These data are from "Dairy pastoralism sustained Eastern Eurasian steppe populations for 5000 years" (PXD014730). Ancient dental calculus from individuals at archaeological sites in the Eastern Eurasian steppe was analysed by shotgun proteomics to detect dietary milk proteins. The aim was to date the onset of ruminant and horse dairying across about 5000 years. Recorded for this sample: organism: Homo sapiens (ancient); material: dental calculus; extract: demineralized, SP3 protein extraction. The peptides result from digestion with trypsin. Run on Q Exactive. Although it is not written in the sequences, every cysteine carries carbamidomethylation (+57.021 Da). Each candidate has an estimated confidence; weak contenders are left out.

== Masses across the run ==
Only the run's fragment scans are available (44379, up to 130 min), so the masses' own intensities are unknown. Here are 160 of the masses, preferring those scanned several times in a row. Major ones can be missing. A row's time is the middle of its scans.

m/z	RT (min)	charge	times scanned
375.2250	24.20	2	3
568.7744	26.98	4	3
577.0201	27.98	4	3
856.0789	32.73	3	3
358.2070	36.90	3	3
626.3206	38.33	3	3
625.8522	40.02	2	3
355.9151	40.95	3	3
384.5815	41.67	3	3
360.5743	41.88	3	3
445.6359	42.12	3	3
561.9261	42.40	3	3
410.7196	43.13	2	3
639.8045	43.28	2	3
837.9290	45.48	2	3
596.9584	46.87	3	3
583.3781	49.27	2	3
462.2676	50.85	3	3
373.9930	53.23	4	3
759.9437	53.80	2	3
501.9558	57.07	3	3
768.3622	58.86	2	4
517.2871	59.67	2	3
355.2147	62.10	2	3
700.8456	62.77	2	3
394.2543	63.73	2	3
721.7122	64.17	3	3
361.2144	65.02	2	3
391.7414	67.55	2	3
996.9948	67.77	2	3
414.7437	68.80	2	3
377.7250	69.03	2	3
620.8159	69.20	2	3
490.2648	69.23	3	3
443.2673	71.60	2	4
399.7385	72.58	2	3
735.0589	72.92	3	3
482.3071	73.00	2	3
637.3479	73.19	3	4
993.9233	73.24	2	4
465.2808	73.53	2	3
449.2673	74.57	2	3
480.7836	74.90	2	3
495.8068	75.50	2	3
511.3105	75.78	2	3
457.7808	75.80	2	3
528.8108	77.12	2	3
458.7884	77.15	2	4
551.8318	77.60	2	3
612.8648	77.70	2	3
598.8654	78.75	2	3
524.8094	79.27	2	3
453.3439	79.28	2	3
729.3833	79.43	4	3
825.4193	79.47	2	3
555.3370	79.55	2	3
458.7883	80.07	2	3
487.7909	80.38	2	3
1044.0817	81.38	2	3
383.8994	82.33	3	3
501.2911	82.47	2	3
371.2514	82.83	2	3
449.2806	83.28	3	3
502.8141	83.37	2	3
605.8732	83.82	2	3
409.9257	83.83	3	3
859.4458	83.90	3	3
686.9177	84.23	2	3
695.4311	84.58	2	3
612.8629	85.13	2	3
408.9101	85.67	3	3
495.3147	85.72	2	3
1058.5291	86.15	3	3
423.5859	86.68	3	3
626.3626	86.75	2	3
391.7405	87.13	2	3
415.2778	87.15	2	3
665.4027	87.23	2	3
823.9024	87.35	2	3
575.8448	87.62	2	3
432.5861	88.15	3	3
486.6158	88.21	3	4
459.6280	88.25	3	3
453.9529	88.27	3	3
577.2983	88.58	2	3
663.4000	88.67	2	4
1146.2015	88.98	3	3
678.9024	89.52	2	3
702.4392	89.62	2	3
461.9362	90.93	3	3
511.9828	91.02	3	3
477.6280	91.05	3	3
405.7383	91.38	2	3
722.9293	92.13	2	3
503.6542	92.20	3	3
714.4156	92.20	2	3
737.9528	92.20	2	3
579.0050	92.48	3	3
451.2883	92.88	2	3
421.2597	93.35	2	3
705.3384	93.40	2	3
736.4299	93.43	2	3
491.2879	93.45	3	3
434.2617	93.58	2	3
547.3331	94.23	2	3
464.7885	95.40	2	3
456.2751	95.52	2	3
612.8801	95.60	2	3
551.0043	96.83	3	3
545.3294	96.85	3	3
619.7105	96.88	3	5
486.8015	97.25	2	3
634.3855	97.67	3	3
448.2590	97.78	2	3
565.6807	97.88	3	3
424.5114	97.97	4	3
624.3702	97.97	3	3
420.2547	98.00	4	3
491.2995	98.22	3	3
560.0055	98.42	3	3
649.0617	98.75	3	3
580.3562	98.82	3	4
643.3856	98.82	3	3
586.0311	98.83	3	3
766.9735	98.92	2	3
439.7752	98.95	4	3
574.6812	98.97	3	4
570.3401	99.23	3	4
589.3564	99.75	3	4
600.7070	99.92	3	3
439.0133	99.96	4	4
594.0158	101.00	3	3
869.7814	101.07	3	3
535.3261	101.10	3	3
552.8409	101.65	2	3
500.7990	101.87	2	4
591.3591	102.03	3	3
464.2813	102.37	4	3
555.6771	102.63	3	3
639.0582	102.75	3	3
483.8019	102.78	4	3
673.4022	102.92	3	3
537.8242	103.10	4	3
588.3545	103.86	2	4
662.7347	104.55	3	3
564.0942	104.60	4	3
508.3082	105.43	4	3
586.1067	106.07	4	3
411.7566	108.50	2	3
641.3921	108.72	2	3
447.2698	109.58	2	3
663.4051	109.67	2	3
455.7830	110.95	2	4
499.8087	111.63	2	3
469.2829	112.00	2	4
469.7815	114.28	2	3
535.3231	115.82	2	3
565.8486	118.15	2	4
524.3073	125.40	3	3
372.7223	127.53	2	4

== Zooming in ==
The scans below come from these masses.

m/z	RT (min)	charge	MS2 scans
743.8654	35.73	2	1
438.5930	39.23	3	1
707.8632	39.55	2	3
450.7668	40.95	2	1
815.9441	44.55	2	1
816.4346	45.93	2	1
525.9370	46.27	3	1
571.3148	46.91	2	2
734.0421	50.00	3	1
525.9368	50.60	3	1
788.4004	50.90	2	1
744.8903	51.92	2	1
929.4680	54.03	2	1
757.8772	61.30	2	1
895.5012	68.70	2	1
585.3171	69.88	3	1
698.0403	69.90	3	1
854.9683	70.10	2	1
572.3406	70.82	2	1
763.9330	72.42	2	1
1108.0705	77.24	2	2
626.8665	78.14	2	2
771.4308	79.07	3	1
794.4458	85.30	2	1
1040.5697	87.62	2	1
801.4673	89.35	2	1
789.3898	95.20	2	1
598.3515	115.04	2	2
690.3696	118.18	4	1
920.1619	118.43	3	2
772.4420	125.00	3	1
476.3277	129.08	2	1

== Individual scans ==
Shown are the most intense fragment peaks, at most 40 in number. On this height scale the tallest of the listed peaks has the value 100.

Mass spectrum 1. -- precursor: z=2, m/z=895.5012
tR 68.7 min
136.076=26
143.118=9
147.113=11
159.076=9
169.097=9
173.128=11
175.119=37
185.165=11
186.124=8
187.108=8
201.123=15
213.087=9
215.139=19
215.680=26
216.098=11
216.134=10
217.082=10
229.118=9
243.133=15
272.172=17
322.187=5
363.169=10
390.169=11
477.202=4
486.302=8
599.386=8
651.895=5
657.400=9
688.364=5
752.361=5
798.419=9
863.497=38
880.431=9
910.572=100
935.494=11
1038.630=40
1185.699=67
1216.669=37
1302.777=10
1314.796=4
Peak assignments:
175.119 y1
272.172 y2
486.302 y4
599.386 y5
910.572 y8
1038.630 y9
1185.699 y10
657.400 y11^2+
243.133 b2
390.169 b3
477.202 b4
752.361 b6
880.431 b7
688.364 b6-64
215.139 a2
863.497 p-64^2+
216.134 int(SK)
363.169 int(M[+15.9949]SK)
Ranking: {"LEM[+15.9949]SKFQPTLLTLPR": "99%"}

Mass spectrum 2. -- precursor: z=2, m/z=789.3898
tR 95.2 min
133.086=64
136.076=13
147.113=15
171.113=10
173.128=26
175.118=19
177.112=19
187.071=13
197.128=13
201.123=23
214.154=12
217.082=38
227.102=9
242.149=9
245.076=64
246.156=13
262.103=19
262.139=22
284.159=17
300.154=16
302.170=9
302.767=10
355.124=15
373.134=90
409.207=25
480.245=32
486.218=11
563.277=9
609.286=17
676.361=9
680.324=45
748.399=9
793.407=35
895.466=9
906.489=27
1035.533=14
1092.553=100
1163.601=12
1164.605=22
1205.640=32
Peak assignments: no assignments
Ranking: none found

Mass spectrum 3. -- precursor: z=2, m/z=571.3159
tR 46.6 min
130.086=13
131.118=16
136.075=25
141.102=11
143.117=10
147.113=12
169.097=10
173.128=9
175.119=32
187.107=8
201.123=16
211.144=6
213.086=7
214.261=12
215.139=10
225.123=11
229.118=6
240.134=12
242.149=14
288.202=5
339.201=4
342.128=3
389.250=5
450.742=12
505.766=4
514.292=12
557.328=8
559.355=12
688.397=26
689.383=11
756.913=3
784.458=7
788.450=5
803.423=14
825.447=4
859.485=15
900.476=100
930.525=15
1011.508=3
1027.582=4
Peak assignments:
175.119 y1
288.202 y2
389.250 y3
559.355 y5
688.397 y6
803.423 y7
900.476 y8
450.742 y8^2+
242.149 b2
339.201 b3
1011.508 y9-17
505.766 y9-18^2+
225.123 b2-17
213.086 int(PD)
215.139 int(IT)
342.128 int(PDE)
Ranking: {"IQPDEGITLR": "98%"}

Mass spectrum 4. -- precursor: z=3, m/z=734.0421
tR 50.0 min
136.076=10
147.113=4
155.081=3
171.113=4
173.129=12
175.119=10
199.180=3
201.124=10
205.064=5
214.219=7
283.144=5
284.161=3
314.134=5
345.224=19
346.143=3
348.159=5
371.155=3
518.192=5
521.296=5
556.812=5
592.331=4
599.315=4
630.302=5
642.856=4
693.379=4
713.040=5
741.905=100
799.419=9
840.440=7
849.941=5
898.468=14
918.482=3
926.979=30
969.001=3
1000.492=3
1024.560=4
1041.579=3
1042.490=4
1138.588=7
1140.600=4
Peak assignments:
175.119 y1
345.224 y3
1041.579 y10
521.296 y10^2+
556.812 y11^2+
592.331 y12^2+
642.856 y13^2+
693.379 y14^2+
741.905 y15^2+
799.419 y16^2+
849.941 y17^2+
898.468 y18^2+
926.979 y19^2+
1000.492 y20^2+
201.124 b2
348.159 b3
1024.560 y10-17
284.161 b3-64
173.129 a2
155.081 int(GP)
171.113 int(LG)
205.064 int(M[+15.9949]G)
314.134 int(PTD)
371.155 int(GPTD)
Ranking: {"SLM[+15.9949]GPTDPTTAAPGTIRGDLGR": "99%"}

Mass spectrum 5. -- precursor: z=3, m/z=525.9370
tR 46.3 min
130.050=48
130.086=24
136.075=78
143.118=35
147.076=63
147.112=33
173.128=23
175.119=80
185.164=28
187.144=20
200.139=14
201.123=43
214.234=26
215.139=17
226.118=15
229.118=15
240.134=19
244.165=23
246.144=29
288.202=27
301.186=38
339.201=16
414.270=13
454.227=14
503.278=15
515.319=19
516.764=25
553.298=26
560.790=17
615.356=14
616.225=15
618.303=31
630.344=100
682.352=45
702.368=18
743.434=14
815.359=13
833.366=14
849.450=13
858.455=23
Peak assignments:
147.112 y1
244.165 y2
301.186 y3
414.270 y4
515.319 y5
630.344 y6
743.434 y7
858.455 y8
833.366 b7
130.086 y1-17
240.134 b2-18
339.201 b3-18
454.227 b4-18
553.298 b5-18
815.359 b7-18
Ranking: {"EKVDVM[+15.9949]DLDTIGPK": "99%"}

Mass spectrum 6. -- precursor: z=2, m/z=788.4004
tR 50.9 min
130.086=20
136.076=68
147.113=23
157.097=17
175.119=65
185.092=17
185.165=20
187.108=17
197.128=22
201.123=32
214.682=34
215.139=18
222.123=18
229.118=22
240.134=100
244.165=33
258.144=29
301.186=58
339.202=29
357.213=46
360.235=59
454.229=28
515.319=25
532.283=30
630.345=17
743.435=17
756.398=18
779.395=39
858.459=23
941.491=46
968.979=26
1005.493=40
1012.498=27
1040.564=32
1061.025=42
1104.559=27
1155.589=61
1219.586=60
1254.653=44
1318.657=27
Same neutral mass as scan 5, at another charge, but 5 min later. Recurring here: that scan's y1, y2, y3, y5, y6, y7 and y8.
Peak assignments:
147.113 y1
244.165 y2
301.186 y3
515.319 y5
630.345 y6
743.435 y7
858.459 y8
1005.493 y9
1104.559 y10
1219.586 y11
1318.657 y12
258.144 b2
357.213 b3
130.086 y1-17
941.491 y9-64
1040.564 y10-64
1155.589 y11-64
1254.653 y12-64
240.134 b2-18
339.202 b3-18
454.229 b4-18
756.398 p-64^2+
779.395 p-18^2+
197.128 int(TI-18)
201.123 int(DL-28)
215.139 int(TI)
229.118 int(DL)
Ranking: {"EKVDVM[+15.9949]DLDTIGPK": "99%"}

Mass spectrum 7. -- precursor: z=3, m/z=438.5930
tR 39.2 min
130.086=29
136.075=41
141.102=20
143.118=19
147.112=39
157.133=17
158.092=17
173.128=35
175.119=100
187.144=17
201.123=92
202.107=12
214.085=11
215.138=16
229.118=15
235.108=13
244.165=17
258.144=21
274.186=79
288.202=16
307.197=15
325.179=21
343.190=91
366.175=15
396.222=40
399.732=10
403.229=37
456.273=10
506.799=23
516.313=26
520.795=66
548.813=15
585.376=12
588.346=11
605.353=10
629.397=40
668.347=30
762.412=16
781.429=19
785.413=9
Peak assignments:
175.119 y1
274.186 y2
403.229 y3
516.313 y4
629.397 y5
201.123 b2
343.190 b6^2+
399.732 b7^2+
456.273 b8^2+
520.795 b9^2+
158.092 y1-17
548.813 y9-17^2+
605.353 y10-17^2+
668.347 b6-17
781.429 b7-17
173.128 a2
229.118 int(DL)
Ranking: {"SLRRGDLLEVR": "99%"}

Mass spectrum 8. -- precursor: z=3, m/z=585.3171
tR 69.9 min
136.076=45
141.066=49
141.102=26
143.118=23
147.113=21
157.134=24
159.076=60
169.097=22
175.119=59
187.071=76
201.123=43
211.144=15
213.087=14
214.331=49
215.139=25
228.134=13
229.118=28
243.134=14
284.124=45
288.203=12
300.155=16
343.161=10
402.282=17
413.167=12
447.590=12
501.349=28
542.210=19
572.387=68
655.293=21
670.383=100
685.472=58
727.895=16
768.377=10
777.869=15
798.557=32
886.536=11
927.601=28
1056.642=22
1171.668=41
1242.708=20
Peak assignments:
147.113 y1
402.282 y3
501.349 y4
572.387 y5
685.472 y6
798.557 y7
927.601 y8
1056.642 y9
1171.668 y10
1242.708 y11
670.383 y12^2+
727.895 y13^2+
187.071 b2
300.155 b3
159.076 a2
141.102 int(PA-28)
169.097 int(PA)
201.123 int(LD-28)
213.087 int(DP)
215.139 int(EL-28)
229.118 int(LD)
243.134 int(EL)
284.124 int(DPA)
413.167 int(PADE)
542.210 int(PADEE)
655.293 int(PADEEL)
Ranking: {"GELDPADEELLAVVRK": "99%"}

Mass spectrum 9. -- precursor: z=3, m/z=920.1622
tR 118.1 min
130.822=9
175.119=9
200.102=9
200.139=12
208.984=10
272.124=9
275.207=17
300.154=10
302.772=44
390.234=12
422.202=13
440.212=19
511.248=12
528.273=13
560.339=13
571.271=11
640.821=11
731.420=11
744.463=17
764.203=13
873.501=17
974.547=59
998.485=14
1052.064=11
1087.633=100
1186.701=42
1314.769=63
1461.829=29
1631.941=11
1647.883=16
Peak assignments:
275.207 y2
390.234 y3
560.339 y5
744.463 y7
873.501 y8
974.547 y9
1087.633 y10
1186.701 y11
1314.769 y13
1461.829 y14
731.420 y14^2+
1647.883 y16
1052.064 y21^2+
528.273 b6
998.485 b11
440.212 b5-17
511.248 b6-17
200.102 int(AQ)
272.124 int(AEA)
300.154 int(ALD)
Ranking: {"AGLTNAQAEAALDAFGAVITEALVADKK": "99%"}

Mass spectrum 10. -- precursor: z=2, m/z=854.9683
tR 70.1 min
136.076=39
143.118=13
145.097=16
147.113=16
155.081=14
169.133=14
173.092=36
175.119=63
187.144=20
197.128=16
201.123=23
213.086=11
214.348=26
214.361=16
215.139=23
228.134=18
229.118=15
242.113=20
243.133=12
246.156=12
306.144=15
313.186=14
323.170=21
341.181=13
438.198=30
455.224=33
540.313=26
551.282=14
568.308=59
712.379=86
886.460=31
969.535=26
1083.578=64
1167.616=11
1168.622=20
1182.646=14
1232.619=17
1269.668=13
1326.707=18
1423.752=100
Peak assignments:
175.119 y1
969.535 y9
1083.578 y10
1182.646 y11
1269.668 y12
1326.707 y13
1423.752 y14
712.379 y14^2+
173.092 b2
155.081 b2-18
145.097 a2
201.123 int(EV-28)
228.134 int(NI)
229.118 int(EV)
242.113 int(PGS)
341.181 int(PGSV)
455.224 int(PGSVN)
568.308 int(PGSVNI)
Ranking: {"TAIPGSVNIPLGEVADR": "99%"}

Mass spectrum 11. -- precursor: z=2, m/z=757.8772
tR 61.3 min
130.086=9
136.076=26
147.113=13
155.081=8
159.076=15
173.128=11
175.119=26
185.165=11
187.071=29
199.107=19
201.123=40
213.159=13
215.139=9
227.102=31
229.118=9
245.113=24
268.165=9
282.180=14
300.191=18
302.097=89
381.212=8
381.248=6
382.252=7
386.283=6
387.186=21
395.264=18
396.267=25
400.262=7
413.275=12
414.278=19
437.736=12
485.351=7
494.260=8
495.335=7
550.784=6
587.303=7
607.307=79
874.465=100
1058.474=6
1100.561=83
Peak assignments:
147.113 y1
381.212 y3
607.307 y5
874.465 y8
437.736 y8^2+
1100.561 y10
550.784 y10^2+
187.071 b2
302.097 b3
130.086 y1-17
159.076 a2
155.081 int(PG)
199.107 int(PE-28)
201.123 int(DI-28)
227.102 int(PE)
229.118 int(DI)
268.165 int(PGI)
494.260 int(PEPGI)
Ranking: {"GEDIPEPGIPESFK": "99%"}

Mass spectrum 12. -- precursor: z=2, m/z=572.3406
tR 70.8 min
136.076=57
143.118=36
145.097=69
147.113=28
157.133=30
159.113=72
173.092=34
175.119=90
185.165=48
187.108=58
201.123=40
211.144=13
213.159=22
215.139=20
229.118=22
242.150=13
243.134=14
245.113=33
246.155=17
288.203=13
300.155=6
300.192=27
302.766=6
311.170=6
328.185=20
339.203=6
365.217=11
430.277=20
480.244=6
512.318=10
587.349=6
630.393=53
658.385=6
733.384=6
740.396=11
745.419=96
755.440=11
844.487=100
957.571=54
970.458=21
Peak assignments:
175.119 y1
288.203 y2
430.277 y4
630.393 y6
745.419 y7
844.487 y8
957.571 y9
187.108 b2
300.192 b3
159.113 a2
185.165 int(VI-28)
201.123 int(SL)
213.159 int(VI)
328.185 int(IVD)
Ranking: {"SVIVDSLAALR": "99%"}

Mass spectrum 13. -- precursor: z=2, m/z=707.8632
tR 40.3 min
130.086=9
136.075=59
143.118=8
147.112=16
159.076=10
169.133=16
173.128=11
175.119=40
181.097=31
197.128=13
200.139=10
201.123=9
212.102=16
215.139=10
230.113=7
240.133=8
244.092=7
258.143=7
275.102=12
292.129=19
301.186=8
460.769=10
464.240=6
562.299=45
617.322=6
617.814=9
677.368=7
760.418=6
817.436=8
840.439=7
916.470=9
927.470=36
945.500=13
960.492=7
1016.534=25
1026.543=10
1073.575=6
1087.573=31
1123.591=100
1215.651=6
Peak assignments:
175.119 y1
840.439 y6
927.470 y7
464.240 y7^2+
1026.543 y8
1123.591 y9
562.299 y9^2+
292.129 b2
617.322 y10-18^2+
617.814 y10-17^2+
275.102 b2-17
169.133 int(PV-28)
197.128 int(PV)
136.075 Imm-Y
Ranking: {"YQPVSYKLCTR": "99%"}

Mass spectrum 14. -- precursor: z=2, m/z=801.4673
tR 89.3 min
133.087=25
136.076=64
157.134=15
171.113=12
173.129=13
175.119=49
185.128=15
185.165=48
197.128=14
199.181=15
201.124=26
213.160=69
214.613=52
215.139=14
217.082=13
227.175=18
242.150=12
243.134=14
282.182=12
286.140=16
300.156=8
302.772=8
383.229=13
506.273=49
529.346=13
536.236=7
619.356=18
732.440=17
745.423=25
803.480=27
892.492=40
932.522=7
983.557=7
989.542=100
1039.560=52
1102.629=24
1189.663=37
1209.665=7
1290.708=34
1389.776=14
Peak assignments:
175.119 y1
506.273 y4
619.356 y5
732.440 y6
803.480 y7
932.522 y8
989.542 y9
1102.629 y10
1189.663 y11
1290.708 y12
1389.776 y13
213.160 b2
185.165 a2
157.134 int(AL-28)
171.113 int(LG)
173.129 int(VT-28)
185.128 int(AL)
199.181 int(LL-28)
201.124 int(VT)
227.175 int(LL)
300.156 int(LGE)
136.076 Imm-Y
Ranking: {"VLVTSLGEALLPYAR": "99%"}

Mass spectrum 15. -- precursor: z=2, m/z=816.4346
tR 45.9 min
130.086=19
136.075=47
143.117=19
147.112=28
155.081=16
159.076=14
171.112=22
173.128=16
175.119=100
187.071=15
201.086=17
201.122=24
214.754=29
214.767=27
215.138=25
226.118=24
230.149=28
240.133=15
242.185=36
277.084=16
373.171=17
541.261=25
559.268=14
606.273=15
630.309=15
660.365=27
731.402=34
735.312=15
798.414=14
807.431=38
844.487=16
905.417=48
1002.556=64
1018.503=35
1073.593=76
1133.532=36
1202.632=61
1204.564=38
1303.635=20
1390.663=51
Peak assignments:
175.119 y1
660.365 y6
731.402 y7
844.487 y8
1002.556 y10
1073.593 y11
1202.632 y12
201.086 b2
559.268 b5
630.309 b6
541.261 b5-18
807.431 p-18^2+
143.117 int(GL-28)
159.076 int(GT)
171.112 int(GL)
173.128 int(TV-28)
201.122 int(TV)
215.138 int(TI)
230.149 int(TK)
Ranking: {"Q[+0.9840]ATKEAGTIAGLTVDR": "98%"}

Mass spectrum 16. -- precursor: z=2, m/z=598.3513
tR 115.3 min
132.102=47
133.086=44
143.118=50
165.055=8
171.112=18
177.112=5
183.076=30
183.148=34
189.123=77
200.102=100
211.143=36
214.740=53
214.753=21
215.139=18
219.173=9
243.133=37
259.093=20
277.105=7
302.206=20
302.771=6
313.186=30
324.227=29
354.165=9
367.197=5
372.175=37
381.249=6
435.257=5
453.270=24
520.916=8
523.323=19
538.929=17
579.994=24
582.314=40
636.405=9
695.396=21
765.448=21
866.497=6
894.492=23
Peak assignments:
132.102 y1
189.123 y2
302.206 y3
200.102 b2
313.186 b3
523.323 b5
636.405 b6
765.448 b7
894.492 b8
171.112 y2-18
183.076 b2-17
866.497 a8
324.227 int(LPI)
354.165 int(LEE-18)
372.175 int(LEE)
453.270 int(PILE)
582.314 int(PILEE)
695.396 int(PILEEL)
Ranking: {"AQLPILEELGL": "99%"}

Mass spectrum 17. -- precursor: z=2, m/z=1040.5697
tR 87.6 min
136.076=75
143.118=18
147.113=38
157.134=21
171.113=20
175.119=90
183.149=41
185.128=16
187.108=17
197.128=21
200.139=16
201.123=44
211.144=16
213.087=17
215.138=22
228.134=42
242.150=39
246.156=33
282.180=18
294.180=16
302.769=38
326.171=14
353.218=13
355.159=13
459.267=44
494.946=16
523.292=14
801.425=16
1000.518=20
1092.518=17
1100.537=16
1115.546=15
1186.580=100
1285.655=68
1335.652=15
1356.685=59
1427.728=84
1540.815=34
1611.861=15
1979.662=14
Peak assignments:
175.119 y1
246.156 y2
459.267 y4
801.425 y8
1000.518 y10
1115.546 y11
1186.580 y12
1285.655 y13
1356.685 y14
1427.728 y15
1540.815 y16
1611.861 y17
171.113 b2
242.150 b3
523.292 b6-17
143.118 a2
157.134 int(AL-28)
185.128 int(AL)
200.139 int(LN-28)
228.134 int(LN)
Ranking: {"VAALNALAAVADQAGGLDNVAR": "90%"}

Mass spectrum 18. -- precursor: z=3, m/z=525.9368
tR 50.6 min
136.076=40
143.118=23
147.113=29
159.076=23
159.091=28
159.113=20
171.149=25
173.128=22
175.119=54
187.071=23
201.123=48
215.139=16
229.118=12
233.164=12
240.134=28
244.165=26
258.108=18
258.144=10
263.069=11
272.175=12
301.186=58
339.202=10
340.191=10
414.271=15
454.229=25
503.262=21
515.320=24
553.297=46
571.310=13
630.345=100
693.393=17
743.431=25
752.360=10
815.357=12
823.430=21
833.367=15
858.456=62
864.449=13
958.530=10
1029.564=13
Same precursor as scan 5, but 4 min later. Recurring here: scan 5's y1, y2, y3, y4, y5, y6, y7 and y8.
Peak assignments:
147.113 y1
244.165 y2
301.186 y3
414.271 y4
515.320 y5
630.345 y6
743.431 y7
858.456 y8
258.144 b2
571.310 b5
833.367 b7
240.134 b2-18
339.202 b3-18
454.229 b4-18
553.297 b5-18
815.357 b7-18
201.123 int(DL-28)
215.139 int(TI)
229.118 int(DL)
263.069 int(M[+15.9949]D)
Ranking: {"EKVDVM[+15.9949]DLDTIGPK": "99%"}

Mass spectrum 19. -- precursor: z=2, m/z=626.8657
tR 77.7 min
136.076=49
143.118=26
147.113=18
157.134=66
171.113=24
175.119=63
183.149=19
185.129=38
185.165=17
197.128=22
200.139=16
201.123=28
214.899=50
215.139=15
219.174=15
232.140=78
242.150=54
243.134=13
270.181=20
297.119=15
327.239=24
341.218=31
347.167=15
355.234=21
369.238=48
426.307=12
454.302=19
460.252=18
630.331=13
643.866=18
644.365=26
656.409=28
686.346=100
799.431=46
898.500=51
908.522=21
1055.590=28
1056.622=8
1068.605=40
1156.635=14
Peak assignments:
175.119 y1
232.140 y2
347.167 y3
460.252 y4
686.346 y6
799.431 y7
898.500 y8
1068.605 y10
185.129 b2
242.150 b3
355.234 b4
454.302 b5
157.134 a2
327.239 a4
426.307 a5
143.118 int(IG-28)
171.113 int(IG)
215.139 int(EL-28)
243.134 int(EL)
270.181 int(GLV)
Ranking: {"AIGLVIPELDGR": "99%"}

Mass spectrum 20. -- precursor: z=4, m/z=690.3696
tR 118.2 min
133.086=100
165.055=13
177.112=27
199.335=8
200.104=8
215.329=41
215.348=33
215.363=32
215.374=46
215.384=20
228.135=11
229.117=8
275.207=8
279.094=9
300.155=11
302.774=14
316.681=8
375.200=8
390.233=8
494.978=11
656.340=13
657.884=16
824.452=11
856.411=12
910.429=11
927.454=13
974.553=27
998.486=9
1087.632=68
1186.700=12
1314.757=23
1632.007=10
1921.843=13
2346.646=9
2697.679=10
The same neutral mass as scan 9, at another charge and at about the same time. The peaks in common include scan 9's b11, y2, y3, y9, y10, y11 and y13.
Peak assignments:
275.207 y2
390.233 y3
974.553 y9
1087.632 y10
1186.700 y11
1314.757 y13
657.884 y13^2+
824.452 y16^2+
656.340 b7
856.411 b9
927.454 b10
998.486 b11
910.429 b10-17
228.135 int(GAV)
300.155 int(ALD)
375.200 int(FGAV)
Ranking: {"AGLTNAQAEAALDAFGAVITEALVADKK": "90%"}

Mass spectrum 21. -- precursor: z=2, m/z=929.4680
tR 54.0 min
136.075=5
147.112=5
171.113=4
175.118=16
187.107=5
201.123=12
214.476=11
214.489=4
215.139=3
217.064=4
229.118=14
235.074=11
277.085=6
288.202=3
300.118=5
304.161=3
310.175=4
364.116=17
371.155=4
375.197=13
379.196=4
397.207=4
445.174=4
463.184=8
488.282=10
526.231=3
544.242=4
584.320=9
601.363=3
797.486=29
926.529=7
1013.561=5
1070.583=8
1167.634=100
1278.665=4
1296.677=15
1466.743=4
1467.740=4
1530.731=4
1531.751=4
Peak assignments: no assignments
Ranking: unidentified

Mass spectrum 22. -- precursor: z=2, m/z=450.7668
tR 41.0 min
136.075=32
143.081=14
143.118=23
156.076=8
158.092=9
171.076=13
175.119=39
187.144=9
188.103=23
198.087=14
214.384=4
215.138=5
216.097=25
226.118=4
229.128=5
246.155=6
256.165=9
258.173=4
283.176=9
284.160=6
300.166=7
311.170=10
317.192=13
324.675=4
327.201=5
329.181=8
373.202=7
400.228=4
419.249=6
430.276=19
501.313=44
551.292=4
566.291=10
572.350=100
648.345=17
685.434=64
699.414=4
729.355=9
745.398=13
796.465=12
Peak assignments:
175.119 y1
246.155 y2
317.192 y3
430.276 y4
501.313 y5
572.350 y6
685.434 y7
216.097 b2
329.181 b3
158.092 y1-17
229.128 y2-17
300.166 y3-17
198.087 b2-18
311.170 b3-18
188.103 a2
143.081 int(AA)
187.144 int(TL-28)
215.138 int(TL)
256.165 int(LAA)
327.201 int(AAIA)
Ranking: {"NTLAAIAAR": "99%"}

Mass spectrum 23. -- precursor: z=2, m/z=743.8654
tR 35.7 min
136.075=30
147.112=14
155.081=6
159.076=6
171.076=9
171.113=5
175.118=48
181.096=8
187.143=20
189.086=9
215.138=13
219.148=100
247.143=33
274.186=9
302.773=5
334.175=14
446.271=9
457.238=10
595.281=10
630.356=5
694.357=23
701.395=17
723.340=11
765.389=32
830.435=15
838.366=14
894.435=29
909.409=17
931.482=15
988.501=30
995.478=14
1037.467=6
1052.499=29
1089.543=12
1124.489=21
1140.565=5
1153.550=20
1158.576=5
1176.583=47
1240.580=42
Peak assignments:
175.118 y1
274.186 y2
446.271 y4
694.357 y6
765.389 y7
995.478 y9
1052.499 y10
1153.550 y11
1240.580 y12
247.143 b2
334.175 b3
630.356 y6-64
701.395 y7-64
830.435 y8-64
931.482 y9-64
988.501 y10-64
1089.543 y11-64
1176.583 y12-64
1124.489 b11-18
219.148 a2
159.076 int(TG)
171.076 int(ST-18)
171.113 int(AV)
189.086 int(ST)
Ranking: {"FVSTGTEATM[+15.9949]TAVR": "99%"}

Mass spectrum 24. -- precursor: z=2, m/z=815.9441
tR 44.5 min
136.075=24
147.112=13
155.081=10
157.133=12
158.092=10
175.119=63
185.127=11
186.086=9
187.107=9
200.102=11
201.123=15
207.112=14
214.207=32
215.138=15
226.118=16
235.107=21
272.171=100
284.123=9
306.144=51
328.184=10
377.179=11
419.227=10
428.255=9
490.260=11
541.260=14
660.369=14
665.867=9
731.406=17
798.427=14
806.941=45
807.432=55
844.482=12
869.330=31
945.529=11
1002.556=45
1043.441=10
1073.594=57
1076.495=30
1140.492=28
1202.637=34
Against scan 15, the neutral mass is about 0.98 Da lighter. Shared peaks include scan 15's y1, y6, y7, y8, y10, y11 and y12. Moved by the same mass: that scan's b2 to 200.102.
Peak assignments:
175.119 y1
490.260 y4
660.369 y6
731.406 y7
844.482 y8
945.529 y9
1002.556 y10
1073.594 y11
1202.637 y12
665.867 y13^2+
200.102 b2
158.092 y1-17
284.123 b3-17
541.260 b5-17
806.941 p-18^2+
807.432 p-17^2+
157.133 int(IA-28)
185.127 int(IA)
201.123 int(TV)
215.138 int(TI)
Ranking: {"QATKEAGTIAGLTVDR": "99%"}

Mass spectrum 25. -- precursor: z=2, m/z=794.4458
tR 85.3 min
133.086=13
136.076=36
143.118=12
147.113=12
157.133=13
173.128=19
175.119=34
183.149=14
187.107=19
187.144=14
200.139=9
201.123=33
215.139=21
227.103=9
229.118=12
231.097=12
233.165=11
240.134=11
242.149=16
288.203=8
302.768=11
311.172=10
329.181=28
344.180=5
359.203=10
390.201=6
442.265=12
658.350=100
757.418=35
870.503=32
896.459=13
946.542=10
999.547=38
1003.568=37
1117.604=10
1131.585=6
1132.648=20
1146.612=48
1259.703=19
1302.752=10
Peak assignments:
175.119 y1
359.203 y3
658.350 y6
757.418 y7
870.503 y8
999.547 y9
1146.612 y10
1259.703 y11
201.123 b2
329.181 b3
442.265 b4
311.172 b3-18
173.128 a2
242.149 int(LQ)
390.201 int(LFE)
Ranking: {"SLQLFELVPTTPSR": "99%"}

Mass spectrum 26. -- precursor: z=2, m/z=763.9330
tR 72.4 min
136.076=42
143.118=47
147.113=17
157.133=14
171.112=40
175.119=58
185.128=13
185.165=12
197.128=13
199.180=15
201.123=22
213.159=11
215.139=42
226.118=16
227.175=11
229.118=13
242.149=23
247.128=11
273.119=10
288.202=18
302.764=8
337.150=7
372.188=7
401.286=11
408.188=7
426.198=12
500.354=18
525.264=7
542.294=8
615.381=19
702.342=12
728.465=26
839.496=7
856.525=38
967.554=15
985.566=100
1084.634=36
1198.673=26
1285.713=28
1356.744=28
Peak assignments:
175.119 y1
288.202 y2
401.286 y3
500.354 y4
615.381 y5
728.465 y6
856.525 y7
985.566 y8
1084.634 y9
1198.673 y10
1285.713 y11
1356.744 y12
171.112 b2
242.149 b3
542.294 b6
839.496 y7-17
967.554 y8-18
426.198 b5-17
525.264 b6-17
143.118 a2
185.165 int(VI-28)
199.180 int(IL-28)
201.123 int(VE-28)
213.159 int(VI)
227.175 int(IL)
229.118 int(VE)
273.119 int(ASN)
372.188 int(VASN)
Ranking: {"AVASNVEQLDVILR": "99%"}

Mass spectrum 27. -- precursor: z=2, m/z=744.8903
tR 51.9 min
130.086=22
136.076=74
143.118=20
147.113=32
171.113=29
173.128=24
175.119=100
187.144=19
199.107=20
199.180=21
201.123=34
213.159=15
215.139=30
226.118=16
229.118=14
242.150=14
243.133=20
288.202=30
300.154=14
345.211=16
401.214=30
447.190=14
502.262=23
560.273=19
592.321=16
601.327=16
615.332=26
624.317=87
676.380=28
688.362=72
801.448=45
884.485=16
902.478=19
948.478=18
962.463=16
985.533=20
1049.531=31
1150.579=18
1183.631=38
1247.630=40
Peak assignments:
175.119 y1
401.214 y3
502.262 y4
601.327 y5
688.362 y6
801.448 y7
948.478 y8
1049.531 y9
1150.579 y10
1247.630 y11
624.317 y11^2+
242.150 b3
884.485 y8-64
985.533 y9-64
1183.631 y11-64
592.321 y11-64^2+
143.118 int(GI-28)
171.113 int(GI)
173.128 int(IS-28)
199.107 int(PT)
201.123 int(IS)
300.154 int(PTT)
447.190 int(PTTM[+15.9949])
560.273 int(PTTM[+15.9949]I)
Ranking: {"AGIPTTM[+15.9949]ISVTPER": "99%"}

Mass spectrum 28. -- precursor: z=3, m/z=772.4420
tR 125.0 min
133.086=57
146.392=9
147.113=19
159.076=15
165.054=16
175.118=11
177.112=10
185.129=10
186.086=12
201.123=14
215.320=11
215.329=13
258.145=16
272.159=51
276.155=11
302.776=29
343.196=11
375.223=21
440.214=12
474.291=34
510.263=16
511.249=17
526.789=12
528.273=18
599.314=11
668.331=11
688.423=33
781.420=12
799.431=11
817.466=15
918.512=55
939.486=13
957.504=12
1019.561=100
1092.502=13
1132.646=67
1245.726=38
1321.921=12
Peak assignments:
147.113 y1
276.155 y2
375.223 y3
474.291 y4
688.423 y6
817.466 y7
918.512 y8
1019.561 y9
1132.646 y10
1245.726 y11
159.076 b2
272.159 b3
343.196 b4
528.273 b6
599.314 b7
799.431 b9
957.504 b11
258.145 y2-18
440.214 b5-17
510.263 b6-18
511.249 b6-17
668.331 b8-18
781.420 b9-18
939.486 b11-18
185.129 int(AL)
186.086 int(AN)
201.123 int(SI)
Ranking: {"SALANAASIASLLLTTETLVVEK": "99%"}

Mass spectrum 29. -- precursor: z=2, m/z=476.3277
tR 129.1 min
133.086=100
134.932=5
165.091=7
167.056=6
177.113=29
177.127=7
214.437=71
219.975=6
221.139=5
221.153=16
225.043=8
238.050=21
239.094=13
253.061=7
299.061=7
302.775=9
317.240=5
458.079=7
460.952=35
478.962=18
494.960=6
Peak assignments: no assignments
Ranking: no confident match

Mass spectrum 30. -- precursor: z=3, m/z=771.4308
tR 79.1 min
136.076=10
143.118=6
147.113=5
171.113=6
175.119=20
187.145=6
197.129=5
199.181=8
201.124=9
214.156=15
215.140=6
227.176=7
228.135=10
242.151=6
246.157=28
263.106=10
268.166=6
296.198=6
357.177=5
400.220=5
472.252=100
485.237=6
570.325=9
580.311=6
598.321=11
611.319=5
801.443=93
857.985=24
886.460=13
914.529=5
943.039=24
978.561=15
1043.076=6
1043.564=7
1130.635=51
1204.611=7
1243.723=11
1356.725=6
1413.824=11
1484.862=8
Peak assignments:
175.119 y1
246.157 y2
472.252 y4
611.319 y12^2+
801.443 y16^2+
857.985 y17^2+
914.529 y18^2+
943.039 y19^2+
1043.076 y21^2+
228.135 b3
357.177 b4
485.237 b6
598.321 b7
978.561 b11
1204.611 y12-17
580.311 b7-18
570.325 a7
143.118 int(GI-28)
171.113 int(GI)
197.129 int(PV)
199.181 int(LL-28)
227.176 int(LL)
242.151 int(AGL)
268.166 int(LPG)
Ranking: {"GGIEAGLLPGLLPGGRPVADPEAR": "90%"}

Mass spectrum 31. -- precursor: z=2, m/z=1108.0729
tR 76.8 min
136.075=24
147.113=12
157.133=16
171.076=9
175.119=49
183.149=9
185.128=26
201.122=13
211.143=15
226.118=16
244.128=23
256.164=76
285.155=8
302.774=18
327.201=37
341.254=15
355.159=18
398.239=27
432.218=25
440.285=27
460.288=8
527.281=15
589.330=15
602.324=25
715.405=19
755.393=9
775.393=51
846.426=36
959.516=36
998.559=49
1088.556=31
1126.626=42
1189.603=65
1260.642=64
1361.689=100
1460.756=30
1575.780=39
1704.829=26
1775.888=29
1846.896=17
Peak assignments:
175.119 y1
460.288 y4
589.330 y5
775.393 y7
846.426 y8
959.516 y9
1088.556 y10
1189.603 y11
1260.642 y12
1361.689 y13
1460.756 y14
1575.780 y15
1704.829 y16
1846.896 y18
185.128 b2
256.164 b3
440.285 b5
755.393 b8
157.133 a2
201.122 int(VT)
327.201 int(AALA)
Ranking: {"LAALAAEDVTATELAGEEITAR": "99%"}

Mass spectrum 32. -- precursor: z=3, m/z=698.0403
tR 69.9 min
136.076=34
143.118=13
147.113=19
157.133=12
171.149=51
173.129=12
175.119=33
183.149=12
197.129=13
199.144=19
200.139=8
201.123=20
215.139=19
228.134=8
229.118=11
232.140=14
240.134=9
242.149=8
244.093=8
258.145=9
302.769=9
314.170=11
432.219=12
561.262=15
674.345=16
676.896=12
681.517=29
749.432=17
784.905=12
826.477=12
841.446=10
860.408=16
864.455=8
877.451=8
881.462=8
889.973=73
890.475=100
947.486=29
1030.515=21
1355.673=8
Peak assignments:
175.119 y1
232.140 y2
432.219 y4
561.262 y5
674.345 y6
860.408 y8
1030.515 y10
1355.673 y13
784.905 y15^2+
841.446 y16^2+
889.973 y17^2+
947.486 y18^2+
199.144 b2
314.170 b3
881.462 y17-17^2+
171.149 a2
201.123 int(ID-28)
228.134 int(GLG)
229.118 int(ID)
890.475 y17^2+ isotope
Ranking: {"VVDPLGRPIDGLGEIEAEGR": "99%"}

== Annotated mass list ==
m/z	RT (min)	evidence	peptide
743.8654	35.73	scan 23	FVSTGTEATM[+15.9949]TAVR
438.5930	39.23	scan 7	SLRRGDLLEVR
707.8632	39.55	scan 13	YQPVSYKLCTR
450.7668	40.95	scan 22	NTLAAIAAR
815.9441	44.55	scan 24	QATKEAGTIAGLTVDR
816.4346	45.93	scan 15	Q[+0.9840]ATKEAGTIAGLTVDR
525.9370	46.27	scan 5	EKVDVM[+15.9949]DLDTIGPK
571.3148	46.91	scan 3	IQPDEGITLR
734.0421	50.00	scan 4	SLM[+15.9949]GPTDPTTAAPGTIRGDLGR
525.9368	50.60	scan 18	EKVDVM[+15.9949]DLDTIGPK
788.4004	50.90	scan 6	EKVDVM[+15.9949]DLDTIGPK
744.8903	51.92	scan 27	AGIPTTM[+15.9949]ISVTPER
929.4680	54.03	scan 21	unknown
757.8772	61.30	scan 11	GEDIPEPGIPESFK
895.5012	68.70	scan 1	LEM[+15.9949]SKFQPTLLTLPR
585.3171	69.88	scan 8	GELDPADEELLAVVRK
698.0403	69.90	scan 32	VVDPLGRPIDGLGEIEAEGR
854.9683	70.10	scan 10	TAIPGSVNIPLGEVADR
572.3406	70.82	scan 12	SVIVDSLAALR
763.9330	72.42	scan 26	AVASNVEQLDVILR
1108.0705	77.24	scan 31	LAALAAEDVTATELAGEEITAR
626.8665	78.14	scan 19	AIGLVIPELDGR
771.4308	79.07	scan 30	GGIEAGLLPGLLPGGRPVADPEAR
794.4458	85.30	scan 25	SLQLFELVPTTPSR
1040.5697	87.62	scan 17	VAALNALAAVADQAGGLDNVAR
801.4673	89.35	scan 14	VLVTSLGEALLPYAR
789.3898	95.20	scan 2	unknown
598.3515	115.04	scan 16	AQLPILEELGL
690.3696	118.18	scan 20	AGLTNAQAEAALDAFGAVITEALVADKK
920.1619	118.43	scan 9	AGLTNAQAEAALDAFGAVITEALVADKK
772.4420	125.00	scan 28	SALANAASIASLLLTTETLVVEK
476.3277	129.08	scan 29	unknown